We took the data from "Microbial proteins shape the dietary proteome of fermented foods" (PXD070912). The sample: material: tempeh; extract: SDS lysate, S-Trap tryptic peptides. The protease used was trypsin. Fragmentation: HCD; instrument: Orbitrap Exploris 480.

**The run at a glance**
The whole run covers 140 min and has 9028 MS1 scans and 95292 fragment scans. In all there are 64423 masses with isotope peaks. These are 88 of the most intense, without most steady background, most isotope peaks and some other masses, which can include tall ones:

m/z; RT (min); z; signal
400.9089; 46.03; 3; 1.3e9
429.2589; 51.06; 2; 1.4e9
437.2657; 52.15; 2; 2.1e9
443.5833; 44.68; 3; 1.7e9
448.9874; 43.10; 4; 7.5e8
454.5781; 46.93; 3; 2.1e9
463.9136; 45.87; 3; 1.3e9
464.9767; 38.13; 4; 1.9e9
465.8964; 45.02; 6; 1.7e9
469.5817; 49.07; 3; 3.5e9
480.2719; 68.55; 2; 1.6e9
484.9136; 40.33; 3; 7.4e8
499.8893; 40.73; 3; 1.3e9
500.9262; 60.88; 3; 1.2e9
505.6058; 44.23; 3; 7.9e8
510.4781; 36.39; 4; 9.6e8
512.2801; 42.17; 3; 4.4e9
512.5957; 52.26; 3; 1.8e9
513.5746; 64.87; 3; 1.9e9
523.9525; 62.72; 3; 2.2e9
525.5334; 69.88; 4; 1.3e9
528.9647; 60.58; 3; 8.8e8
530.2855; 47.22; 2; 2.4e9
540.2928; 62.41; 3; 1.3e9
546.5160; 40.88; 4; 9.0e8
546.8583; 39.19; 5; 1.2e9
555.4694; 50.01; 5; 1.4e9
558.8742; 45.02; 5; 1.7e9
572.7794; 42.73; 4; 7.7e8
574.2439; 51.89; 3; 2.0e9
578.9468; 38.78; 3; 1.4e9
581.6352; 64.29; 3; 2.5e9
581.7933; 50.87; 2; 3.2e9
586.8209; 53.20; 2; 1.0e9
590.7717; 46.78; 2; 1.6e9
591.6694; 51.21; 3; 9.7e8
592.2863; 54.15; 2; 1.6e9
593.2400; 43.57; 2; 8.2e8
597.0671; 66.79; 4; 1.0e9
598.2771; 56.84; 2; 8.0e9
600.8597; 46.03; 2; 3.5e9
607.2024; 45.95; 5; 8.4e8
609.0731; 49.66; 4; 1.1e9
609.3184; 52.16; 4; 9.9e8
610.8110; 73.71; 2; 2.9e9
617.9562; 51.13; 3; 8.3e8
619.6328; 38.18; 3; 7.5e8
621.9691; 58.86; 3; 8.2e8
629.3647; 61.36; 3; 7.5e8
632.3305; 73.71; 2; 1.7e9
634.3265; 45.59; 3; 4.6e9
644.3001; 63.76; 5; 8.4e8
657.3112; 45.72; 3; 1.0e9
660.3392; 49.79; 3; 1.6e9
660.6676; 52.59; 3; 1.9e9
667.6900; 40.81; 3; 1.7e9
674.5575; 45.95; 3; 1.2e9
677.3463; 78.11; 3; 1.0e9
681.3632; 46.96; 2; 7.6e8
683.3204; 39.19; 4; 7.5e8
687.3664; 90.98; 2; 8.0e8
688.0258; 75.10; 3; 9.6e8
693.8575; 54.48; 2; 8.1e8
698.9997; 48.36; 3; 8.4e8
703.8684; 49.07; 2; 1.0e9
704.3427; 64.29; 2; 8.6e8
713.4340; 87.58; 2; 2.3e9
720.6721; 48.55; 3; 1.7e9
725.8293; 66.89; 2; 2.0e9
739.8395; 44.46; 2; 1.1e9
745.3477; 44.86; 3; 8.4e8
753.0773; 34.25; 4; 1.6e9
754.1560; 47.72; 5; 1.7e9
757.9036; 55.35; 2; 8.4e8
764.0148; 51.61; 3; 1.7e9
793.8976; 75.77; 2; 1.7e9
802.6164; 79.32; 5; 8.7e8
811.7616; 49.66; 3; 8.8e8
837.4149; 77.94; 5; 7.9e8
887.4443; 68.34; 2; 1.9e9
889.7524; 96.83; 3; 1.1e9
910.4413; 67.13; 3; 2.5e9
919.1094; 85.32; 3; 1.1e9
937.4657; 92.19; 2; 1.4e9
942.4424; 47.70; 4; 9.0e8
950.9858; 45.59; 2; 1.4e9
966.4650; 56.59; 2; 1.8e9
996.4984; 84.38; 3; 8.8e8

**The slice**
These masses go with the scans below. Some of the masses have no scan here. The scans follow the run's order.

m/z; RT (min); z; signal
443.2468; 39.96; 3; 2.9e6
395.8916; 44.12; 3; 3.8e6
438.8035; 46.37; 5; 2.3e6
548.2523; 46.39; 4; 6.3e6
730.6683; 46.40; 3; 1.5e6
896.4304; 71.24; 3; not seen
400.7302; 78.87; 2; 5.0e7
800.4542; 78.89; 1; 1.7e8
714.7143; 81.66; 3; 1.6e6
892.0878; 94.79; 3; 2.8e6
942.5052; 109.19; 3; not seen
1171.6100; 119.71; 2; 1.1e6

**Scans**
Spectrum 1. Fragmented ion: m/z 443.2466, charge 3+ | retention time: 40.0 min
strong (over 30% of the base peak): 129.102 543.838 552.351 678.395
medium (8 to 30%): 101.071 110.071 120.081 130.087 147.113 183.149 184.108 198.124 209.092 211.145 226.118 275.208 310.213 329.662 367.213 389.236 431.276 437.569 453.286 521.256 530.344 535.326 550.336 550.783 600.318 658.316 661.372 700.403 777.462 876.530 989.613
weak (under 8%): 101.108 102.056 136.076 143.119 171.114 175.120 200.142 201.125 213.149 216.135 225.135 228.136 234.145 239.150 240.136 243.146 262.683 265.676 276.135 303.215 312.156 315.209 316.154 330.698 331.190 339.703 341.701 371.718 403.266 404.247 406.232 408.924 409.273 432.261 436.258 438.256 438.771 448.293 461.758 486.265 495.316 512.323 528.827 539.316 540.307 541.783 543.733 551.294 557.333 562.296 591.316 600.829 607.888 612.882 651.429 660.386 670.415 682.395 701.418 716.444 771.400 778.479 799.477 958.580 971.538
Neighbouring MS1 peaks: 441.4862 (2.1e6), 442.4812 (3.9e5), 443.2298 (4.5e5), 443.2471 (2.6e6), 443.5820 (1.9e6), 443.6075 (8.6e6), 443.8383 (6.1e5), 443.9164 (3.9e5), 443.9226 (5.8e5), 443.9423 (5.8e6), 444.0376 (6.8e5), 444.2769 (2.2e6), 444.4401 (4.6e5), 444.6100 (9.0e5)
Best hit: KVESLIHDATSK, probability 0.99
Assignments: [(147.11, "y1+"), (234.15, "y2+"), (406.23, "y4+"), (521.26, "y5+"), (658.32, "y6+"), (329.66, "y6++"), (771.40, "y7+"), (486.27, "y9++"), (550.78, "y10++"), (600.32, "y11++"), (557.33, "b5+"), (670.42, "b6+"), (404.25, "b7++"), (461.76, "b8++"), (591.32, "b11++"), (129.10, "y1-H2O+"), (130.09, "y1-NH3+"), (216.14, "y2-H2O+"), (541.78, "y10-H2O++"), (211.15, "b2-NH3+"), (539.32, "b5-H2O+"), (540.31, "b5-NH3+"), (101.11, "a1+"), (437.57, "precursor-NH3+++"), (316.15, "internal VES"), (102.06, "immonium E"), (110.07, "immonium H")]
Further peaks fit a co-eluting peptide: IRELTSVVQKR (3+, m/z 443.61): y1+ 175.12, y2+ 303.22, y3+ 431.28, b4+ 512.32, y4+ 530.34, b6+ 700.40, y6+ 716.44

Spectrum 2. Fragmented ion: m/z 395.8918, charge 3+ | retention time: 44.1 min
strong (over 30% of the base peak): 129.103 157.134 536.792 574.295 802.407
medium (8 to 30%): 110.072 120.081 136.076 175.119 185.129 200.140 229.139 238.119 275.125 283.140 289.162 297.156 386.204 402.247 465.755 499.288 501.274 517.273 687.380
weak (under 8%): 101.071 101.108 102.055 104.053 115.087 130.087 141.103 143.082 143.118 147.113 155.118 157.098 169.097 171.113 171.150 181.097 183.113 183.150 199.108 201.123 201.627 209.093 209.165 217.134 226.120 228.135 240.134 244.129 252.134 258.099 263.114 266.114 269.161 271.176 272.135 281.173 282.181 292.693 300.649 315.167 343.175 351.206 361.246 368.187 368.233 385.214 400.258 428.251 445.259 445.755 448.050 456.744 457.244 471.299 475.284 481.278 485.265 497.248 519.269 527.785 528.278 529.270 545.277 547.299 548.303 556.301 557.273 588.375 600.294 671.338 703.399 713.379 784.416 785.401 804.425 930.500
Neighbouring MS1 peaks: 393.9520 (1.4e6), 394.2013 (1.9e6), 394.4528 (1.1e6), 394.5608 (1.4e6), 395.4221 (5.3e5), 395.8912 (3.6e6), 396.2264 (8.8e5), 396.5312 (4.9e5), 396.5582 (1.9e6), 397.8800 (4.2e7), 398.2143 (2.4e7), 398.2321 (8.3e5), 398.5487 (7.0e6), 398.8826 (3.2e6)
Best hit: LAAKDIGDINR, probability 0.99
Assignments: [(175.12, "y1+"), (289.16, "y2+"), (402.25, "y3+"), (201.63, "y3++"), (517.27, "y4+"), (574.30, "y5+"), (687.38, "y6+"), (802.41, "y7+"), (930.50, "y8+"), (465.76, "y8++"), (501.27, "y9++"), (536.79, "y10++"), (185.13, "b2+"), (499.29, "b5+"), (784.42, "b8+"), (272.14, "y2-NH3+"), (557.27, "y5-NH3+"), (456.74, "y8-H2O++"), (457.24, "y8-NH3++"), (527.79, "y10-H2O++"), (528.28, "y10-NH3++"), (481.28, "b5-H2O+"), (157.13, "a2+"), (115.09, "internal AA-CO"), (143.08, "internal AA"), (143.12, "internal IG-CO"), (171.11, "internal IG"), (200.14, "internal AK"), (228.14, "internal IN"), (244.13, "internal KD"), (271.18, "internal AAK"), (315.17, "internal AKD"), (386.20, "internal AAKD"), (428.25, "internal AKDI"), (101.11, "immonium K")]

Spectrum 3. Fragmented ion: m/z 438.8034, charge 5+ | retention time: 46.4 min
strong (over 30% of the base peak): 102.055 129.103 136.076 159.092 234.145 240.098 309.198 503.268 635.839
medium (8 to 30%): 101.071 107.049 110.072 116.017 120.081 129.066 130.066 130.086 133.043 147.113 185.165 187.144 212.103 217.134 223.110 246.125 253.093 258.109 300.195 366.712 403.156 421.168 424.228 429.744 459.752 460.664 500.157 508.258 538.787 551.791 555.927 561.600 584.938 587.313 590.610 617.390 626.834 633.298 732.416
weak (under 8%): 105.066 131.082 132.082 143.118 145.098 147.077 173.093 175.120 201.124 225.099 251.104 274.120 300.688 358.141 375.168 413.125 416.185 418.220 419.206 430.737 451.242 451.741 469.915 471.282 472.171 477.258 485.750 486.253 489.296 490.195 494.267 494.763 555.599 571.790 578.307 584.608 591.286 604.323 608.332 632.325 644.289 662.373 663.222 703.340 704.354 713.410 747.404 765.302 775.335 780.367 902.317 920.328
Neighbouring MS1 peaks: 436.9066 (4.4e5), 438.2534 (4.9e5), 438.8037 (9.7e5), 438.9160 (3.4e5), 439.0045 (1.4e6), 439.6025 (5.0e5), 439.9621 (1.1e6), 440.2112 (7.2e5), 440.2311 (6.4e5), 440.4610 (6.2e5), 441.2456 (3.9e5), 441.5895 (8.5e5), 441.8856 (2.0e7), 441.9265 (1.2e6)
Best hit: EQYSC(cam)DHPPASWDWRKK, probability 0.99
Assignments: [(147.11, "y1+"), (617.39, "y4+"), (309.20, "y4++"), (732.42, "y5+"), (366.71, "y5++"), (459.75, "y6++"), (503.27, "y7++"), (538.79, "y8++"), (587.31, "y9++"), (635.84, "y10++"), (424.23, "y10+++"), (469.92, "y11+++"), (508.26, "y12+++"), (561.60, "y13+++"), (590.61, "y14+++"), (258.11, "b2+"), (421.17, "b3+"), (920.33, "b7+"), (460.66, "b7++"), (129.10, "y1-H2O+"), (130.09, "y1-NH3+"), (300.69, "y4-NH3++"), (451.24, "y6-NH3++"), (494.27, "y7-H2O++"), (578.31, "y9-H2O++"), (626.83, "y10-H2O++"), (240.10, "b2-H2O+"), (490.20, "b4-H2O+"), (902.32, "b7-H2O+"), (102.06, "a1+"), (223.11, "internal YS-CO"), (225.10, "internal DH-CO"), (246.13, "internal SW-CO"), (251.10, "internal YS"), (253.09, "internal DH"), (274.12, "internal SW"), (413.13, "internal C(cam)DH"), (471.28, "internal WRK"), (500.16, "internal SC(cam)DH"), (101.07, "immonium Q"), (110.07, "immonium H"), (133.04, "immonium C(cam)"), (136.08, "immonium Y"), (159.09, "immonium W"), (451.74, "y6-NH3++ iso1")]

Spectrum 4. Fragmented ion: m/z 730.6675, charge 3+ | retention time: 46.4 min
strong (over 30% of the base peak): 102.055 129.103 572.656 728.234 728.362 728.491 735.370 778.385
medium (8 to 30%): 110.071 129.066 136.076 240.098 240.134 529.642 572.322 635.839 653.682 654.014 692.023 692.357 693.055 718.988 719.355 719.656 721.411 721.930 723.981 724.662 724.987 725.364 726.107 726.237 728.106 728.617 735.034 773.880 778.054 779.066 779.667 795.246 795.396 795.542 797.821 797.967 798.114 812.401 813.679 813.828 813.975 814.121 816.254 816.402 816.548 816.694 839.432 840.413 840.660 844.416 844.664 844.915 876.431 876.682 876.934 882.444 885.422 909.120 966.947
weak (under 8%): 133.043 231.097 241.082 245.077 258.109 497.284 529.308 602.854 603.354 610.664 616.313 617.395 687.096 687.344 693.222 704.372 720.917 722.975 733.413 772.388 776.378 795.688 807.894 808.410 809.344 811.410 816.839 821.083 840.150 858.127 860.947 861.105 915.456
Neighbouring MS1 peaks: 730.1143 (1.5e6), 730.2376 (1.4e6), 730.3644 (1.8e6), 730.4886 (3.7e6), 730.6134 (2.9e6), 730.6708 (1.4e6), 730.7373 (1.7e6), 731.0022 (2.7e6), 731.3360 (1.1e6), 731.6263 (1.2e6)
The same neutral mass as scan 3, at another charge and at about the same time. The peaks in common include that scan's b2+, y4+ and y10++.
Best hit: EQYSC(cam)DHPPASWDWRKK, probability 0.90
Assignments: [(617.40, "y4+"), (635.84, "y10++"), (704.37, "y11++"), (885.42, "y14++"), (966.95, "y15++"), (258.11, "b2+"), (129.10, "y1-H2O+"), (240.10, "b2-H2O+"), (241.08, "b2-NH3+"), (102.06, "a1+"), (724.66, "precursor-H2O+++"), (724.99, "precursor-NH3+++"), (110.07, "immonium H"), (133.04, "immonium C(cam)"), (136.08, "immonium Y")]

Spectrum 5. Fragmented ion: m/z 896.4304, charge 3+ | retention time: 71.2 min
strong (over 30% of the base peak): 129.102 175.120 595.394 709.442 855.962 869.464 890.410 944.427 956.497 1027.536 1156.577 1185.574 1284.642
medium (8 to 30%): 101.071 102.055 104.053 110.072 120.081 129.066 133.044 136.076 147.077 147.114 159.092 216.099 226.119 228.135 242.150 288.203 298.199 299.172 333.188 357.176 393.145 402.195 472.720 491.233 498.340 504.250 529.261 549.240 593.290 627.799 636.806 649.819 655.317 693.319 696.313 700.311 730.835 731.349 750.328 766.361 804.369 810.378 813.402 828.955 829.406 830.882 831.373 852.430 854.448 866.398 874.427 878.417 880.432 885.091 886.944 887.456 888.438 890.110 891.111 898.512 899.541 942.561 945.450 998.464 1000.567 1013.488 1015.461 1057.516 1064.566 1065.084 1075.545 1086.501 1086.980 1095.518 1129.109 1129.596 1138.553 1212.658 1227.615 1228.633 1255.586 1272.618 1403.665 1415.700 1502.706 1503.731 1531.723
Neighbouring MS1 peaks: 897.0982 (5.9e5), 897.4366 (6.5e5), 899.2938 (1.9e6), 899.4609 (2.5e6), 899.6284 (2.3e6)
Best hit: MNRPSSGVDLQSMGAEASC(cam)NPPILR, probability 0.99
Assignments: [(175.12, "y1+"), (288.20, "y2+"), (498.34, "y4+"), (595.39, "y5+"), (298.20, "y5++"), (709.44, "y6+"), (869.46, "y7+"), (956.50, "y8+"), (1027.54, "y9+"), (1156.58, "y10+"), (1227.62, "y11+"), (1284.64, "y12+"), (1415.70, "y13+"), (1502.71, "y14+"), (402.20, "b3+"), (829.41, "b8+"), (944.43, "b9+"), (472.72, "b9++"), (1057.52, "b10+"), (529.26, "b10++"), (1185.57, "b11+"), (593.29, "b11++"), (1272.62, "b12+"), (636.81, "b12++"), (1403.67, "b13+"), (730.84, "b14++"), (1531.72, "b15+"), (766.36, "b15++"), (830.88, "b16++"), (866.40, "b17++"), (852.43, "y7-NH3+"), (1138.55, "y10-H2O+"), (1086.50, "y21-NH3++"), (1255.59, "b12-NH3+"), (627.80, "b12-H2O++"), (693.32, "b13-H2O++"), (1086.98, "b21-NH3++"), (890.41, "precursor-H2O+++"), (129.07, "internal GA"), (216.10, "internal QS"), (242.15, "internal LQ"), (357.18, "internal DLQ"), (101.07, "immonium Q"), (102.06, "immonium E"), (104.05, "immonium M"), (133.04, "immonium C(cam)")]

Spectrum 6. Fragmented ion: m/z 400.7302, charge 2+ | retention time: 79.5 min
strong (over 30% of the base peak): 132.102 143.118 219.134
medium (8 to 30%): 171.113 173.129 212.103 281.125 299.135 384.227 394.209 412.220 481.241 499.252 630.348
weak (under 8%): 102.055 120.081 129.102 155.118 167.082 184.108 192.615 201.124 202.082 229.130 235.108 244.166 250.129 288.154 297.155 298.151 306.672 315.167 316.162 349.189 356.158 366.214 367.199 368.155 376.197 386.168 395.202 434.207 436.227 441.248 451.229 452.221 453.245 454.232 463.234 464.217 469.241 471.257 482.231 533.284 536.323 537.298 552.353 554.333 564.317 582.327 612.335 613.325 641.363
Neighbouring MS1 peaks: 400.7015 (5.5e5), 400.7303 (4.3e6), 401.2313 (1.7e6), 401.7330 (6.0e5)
Best hit: GIPNSISI, probability 0.99
Assignments: [(132.10, "y1+"), (219.13, "y2+"), (630.35, "y6+"), (171.11, "b2+"), (469.24, "b5+"), (582.33, "b6+"), (201.12, "y2-H2O+"), (612.34, "y6-H2O+"), (613.33, "y6-NH3+"), (451.23, "b5-H2O+"), (564.32, "b6-H2O+"), (143.12, "a2+"), (441.25, "a5+"), (554.33, "a6+"), (184.11, "internal PN-CO"), (202.08, "internal NS"), (212.10, "internal PN"), (281.13, "internal PNS-H2O"), (288.15, "internal SIS"), (297.16, "internal NSI-H2O"), (299.14, "internal PNS"), (315.17, "internal NSI"), (412.22, "internal IPNS"), (499.25, "internal PNSIS")]

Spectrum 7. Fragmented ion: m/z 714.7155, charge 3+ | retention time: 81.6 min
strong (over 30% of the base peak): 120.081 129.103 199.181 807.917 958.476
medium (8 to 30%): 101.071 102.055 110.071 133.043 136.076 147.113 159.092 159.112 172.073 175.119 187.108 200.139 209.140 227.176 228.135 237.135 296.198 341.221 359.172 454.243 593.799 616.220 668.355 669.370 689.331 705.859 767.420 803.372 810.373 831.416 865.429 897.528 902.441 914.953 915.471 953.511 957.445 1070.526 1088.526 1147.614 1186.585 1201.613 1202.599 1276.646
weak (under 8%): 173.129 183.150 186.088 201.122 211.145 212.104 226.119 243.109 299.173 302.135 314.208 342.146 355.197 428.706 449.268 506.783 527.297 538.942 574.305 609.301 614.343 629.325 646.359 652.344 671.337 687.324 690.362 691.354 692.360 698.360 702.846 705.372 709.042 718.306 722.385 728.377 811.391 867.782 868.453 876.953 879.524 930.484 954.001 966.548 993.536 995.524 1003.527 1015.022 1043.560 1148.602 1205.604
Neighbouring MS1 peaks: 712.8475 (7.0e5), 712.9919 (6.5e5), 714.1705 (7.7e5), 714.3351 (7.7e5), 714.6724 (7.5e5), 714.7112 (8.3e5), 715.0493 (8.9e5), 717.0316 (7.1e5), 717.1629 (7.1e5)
Best hit: LLSVDPLNYDDAPVEGIRR, probability 0.99
Assignments: [(175.12, "y1+"), (897.53, "y8+"), (449.27, "y8++"), (506.78, "y9++"), (702.85, "y12++"), (807.92, "y14++"), (865.43, "y15++"), (958.48, "y17++"), (1015.02, "y18++"), (227.18, "b2+"), (314.21, "b3+"), (879.52, "y8-H2O+"), (995.52, "y9-NH3+"), (296.20, "b3-H2O+"), (199.18, "a2+"), (709.04, "precursor-NH3+++"), (302.14, "internal SVD"), (718.31, "internal PLNYDD"), (102.06, "immonium E"), (136.08, "immonium Y")]

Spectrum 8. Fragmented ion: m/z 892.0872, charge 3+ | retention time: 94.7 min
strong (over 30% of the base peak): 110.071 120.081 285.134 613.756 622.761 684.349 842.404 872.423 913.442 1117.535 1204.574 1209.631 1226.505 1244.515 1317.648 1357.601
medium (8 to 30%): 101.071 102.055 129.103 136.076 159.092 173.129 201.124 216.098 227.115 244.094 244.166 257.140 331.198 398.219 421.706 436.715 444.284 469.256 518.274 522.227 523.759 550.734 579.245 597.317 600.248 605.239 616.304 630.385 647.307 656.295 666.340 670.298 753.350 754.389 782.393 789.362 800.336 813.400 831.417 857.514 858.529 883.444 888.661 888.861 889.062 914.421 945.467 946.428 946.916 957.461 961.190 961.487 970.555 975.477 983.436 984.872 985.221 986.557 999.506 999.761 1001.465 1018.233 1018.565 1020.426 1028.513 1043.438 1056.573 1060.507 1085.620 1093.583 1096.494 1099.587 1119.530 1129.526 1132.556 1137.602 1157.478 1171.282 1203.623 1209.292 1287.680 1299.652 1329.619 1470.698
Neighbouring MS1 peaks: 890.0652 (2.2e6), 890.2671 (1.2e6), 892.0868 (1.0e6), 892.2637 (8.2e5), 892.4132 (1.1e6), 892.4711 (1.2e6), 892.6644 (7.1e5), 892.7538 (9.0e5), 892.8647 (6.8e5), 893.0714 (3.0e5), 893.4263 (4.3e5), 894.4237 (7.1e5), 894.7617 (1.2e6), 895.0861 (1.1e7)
Best hit: RQQEEENEGGSILSGFAPEFLEHA, probability 0.99
Assignments: [(227.12, "y2+"), (616.30, "y5+"), (842.40, "y7+"), (421.71, "y7++"), (913.44, "y8+"), (1060.51, "y9+"), (1117.54, "y10+"), (1204.57, "y11+"), (1317.65, "y12+"), (1043.44, "b8+"), (522.23, "b8++"), (550.73, "b9++"), (1157.48, "b10+"), (579.25, "b10++"), (1244.52, "b11+"), (622.76, "b11++"), (1357.60, "b12+"), (1226.51, "b11-H2O+"), (613.76, "b11-H2O++"), (670.30, "b12-H2O++"), (173.13, "internal SI-CO"), (201.12, "internal SI"), (216.10, "internal EN-CO"), (244.09, "internal EN"), (101.07, "immonium Q"), (102.06, "immonium E"), (110.07, "immonium H"), (120.08, "immonium F")]

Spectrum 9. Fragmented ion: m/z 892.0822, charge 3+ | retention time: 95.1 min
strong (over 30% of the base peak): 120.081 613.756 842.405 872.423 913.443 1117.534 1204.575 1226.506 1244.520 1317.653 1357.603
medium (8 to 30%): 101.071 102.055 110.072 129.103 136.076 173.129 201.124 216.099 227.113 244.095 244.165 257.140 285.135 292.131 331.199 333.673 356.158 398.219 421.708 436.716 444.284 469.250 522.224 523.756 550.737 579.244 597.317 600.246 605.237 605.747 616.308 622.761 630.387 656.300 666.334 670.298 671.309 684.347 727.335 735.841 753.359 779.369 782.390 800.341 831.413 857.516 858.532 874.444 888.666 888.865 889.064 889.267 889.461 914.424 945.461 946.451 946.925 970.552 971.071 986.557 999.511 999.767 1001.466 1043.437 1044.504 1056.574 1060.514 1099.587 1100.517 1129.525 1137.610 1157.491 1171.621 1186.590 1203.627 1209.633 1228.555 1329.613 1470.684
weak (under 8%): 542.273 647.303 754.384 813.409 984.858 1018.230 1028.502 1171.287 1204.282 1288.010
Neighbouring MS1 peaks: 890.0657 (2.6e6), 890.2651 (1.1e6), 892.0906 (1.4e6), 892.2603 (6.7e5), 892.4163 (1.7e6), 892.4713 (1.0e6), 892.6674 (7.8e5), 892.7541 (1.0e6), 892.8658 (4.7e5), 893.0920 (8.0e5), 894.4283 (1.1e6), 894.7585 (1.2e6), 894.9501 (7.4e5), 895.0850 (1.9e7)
Same precursor as scan 8 and at about the same time. Recurring here: scan 8's y5+, y7+, y7++, y8+, y9+, y10+, y11+ and y12+.
Best hit: RQQEEENEGGSILSGFAPEFLEHA, probability 0.99
Assignments: [(227.11, "y2+"), (356.16, "y3+"), (616.31, "y5+"), (842.41, "y7+"), (421.71, "y7++"), (913.44, "y8+"), (1060.51, "y9+"), (1117.53, "y10+"), (1204.58, "y11+"), (1317.65, "y12+"), (542.27, "b4+"), (671.31, "b5+"), (800.34, "b6+"), (1043.44, "b8+"), (522.22, "b8++"), (550.74, "b9++"), (1157.49, "b10+"), (579.24, "b10++"), (1244.52, "b11+"), (622.76, "b11++"), (1357.60, "b12+"), (1470.68, "b13+"), (735.84, "b13++"), (779.37, "b14++"), (727.34, "y6-H2O+"), (1226.51, "b11-H2O+"), (613.76, "b11-H2O++"), (670.30, "b12-H2O++"), (1329.61, "a12+"), (173.13, "internal SI-CO"), (201.12, "internal SI"), (216.10, "internal EN-CO"), (244.10, "internal EN"), (292.13, "internal SGF"), (753.36, "internal PEFLEH"), (101.07, "immonium Q"), (102.06, "immonium E"), (110.07, "immonium H"), (120.08, "immonium F")]

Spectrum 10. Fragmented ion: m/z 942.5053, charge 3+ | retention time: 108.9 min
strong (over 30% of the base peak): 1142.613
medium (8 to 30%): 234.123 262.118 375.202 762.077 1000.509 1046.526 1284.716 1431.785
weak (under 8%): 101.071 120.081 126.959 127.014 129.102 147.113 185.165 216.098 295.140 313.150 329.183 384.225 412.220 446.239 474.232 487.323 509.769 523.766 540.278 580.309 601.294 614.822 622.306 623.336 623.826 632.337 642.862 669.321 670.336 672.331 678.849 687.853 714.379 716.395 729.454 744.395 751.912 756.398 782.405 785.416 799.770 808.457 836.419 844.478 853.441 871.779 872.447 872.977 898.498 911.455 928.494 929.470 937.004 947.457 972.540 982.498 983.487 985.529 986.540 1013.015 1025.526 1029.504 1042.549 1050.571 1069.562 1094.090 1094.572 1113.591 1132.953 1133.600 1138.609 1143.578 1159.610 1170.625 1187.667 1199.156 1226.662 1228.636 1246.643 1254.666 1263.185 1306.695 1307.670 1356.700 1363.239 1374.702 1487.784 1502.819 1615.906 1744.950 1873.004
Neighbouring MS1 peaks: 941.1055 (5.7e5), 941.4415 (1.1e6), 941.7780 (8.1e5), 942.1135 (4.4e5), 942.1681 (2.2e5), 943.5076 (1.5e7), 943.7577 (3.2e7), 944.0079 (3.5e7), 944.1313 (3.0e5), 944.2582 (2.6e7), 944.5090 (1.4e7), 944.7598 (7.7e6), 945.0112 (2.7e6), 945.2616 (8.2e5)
Best hit: unassigned

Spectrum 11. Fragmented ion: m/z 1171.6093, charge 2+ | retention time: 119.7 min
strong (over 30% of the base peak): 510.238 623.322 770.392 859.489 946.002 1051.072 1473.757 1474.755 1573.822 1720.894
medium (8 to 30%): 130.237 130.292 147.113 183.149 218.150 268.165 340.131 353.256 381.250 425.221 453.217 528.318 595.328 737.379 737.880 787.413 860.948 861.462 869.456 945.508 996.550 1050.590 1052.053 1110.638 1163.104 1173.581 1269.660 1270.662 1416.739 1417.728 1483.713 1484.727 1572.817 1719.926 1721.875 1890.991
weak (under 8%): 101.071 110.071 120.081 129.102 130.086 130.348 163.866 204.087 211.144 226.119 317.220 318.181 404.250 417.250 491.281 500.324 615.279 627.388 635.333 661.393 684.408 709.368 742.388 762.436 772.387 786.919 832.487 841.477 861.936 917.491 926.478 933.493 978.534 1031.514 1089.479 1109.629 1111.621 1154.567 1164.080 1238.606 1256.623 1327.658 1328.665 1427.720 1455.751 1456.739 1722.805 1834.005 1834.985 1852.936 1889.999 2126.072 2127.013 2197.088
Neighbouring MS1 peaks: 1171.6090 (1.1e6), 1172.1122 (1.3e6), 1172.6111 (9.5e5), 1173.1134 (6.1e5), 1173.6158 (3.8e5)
Best hit: C(pyrocam)VPIGLFVGFC(cam)IHPTGLSSVAK, probability 0.70; or anything else, probability 0.30
Assignments: [(147.11, "y1+"), (218.15, "y2+"), (317.22, "y3+"), (404.25, "y4+"), (491.28, "y5+"), (661.39, "y7+"), (762.44, "y8+"), (859.49, "y9+"), (996.55, "y10+"), (1109.63, "y11+"), (1269.66, "y12+"), (635.33, "y12++"), (1416.74, "y13+"), (1473.76, "y14+"), (737.38, "y14++"), (1572.82, "y15+"), (786.92, "y15++"), (1890.00, "y18+"), (945.51, "y18++"), (340.13, "b3+"), (453.22, "b4+"), (510.24, "b5+"), (623.32, "b6+"), (770.39, "b7+"), (869.46, "b8+"), (926.48, "b9+"), (1483.71, "b13+"), (129.10, "y1-H2O+"), (130.09, "y1-NH3+"), (841.48, "y9-H2O+"), (978.53, "y10-H2O+"), (1455.75, "y14-H2O+"), (1456.74, "y14-NH3+"), (1328.67, "b12-H2O+"), (425.22, "a4+"), (595.33, "a6+"), (1163.10, "precursor-NH3++"), (183.15, "internal PI-CO"), (211.14, "internal PI"), (268.17, "internal PIG"), (318.18, "internal GLF"), (381.25, "internal PIGL"), (417.25, "internal GLFV"), (528.32, "internal PIGLF"), (627.39, "internal PIGLFV"), (110.07, "immonium H"), (120.08, "immonium F"), (737.88, "y14++ iso1"), (1110.64, "y11+ iso1"), (1270.66, "y12+ iso1"), (1474.76, "y14+ iso1")]

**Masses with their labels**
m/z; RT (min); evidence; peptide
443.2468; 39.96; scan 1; KVESLIHDATSK
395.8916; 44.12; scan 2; LAAKDIGDINR
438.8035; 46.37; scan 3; EQYSC(cam)DHPPASWDWRKK
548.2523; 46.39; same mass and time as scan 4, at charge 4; EQYSC(cam)DHPPASWDWRKK
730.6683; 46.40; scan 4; EQYSC(cam)DHPPASWDWRKK
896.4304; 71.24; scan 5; MNRPSSGVDLQSMGAEASC(cam)NPPILR
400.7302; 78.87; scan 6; GIPNSISI
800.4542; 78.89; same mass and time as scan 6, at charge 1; GIPNSISI
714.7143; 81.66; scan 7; LLSVDPLNYDDAPVEGIRR
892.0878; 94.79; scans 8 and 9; RQQEEENEGGSILSGFAPEFLEHA
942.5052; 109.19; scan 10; unknown
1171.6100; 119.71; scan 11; C(pyrocam)VPIGLFVGFC(cam)IHPTGLSSVAK (uncertain)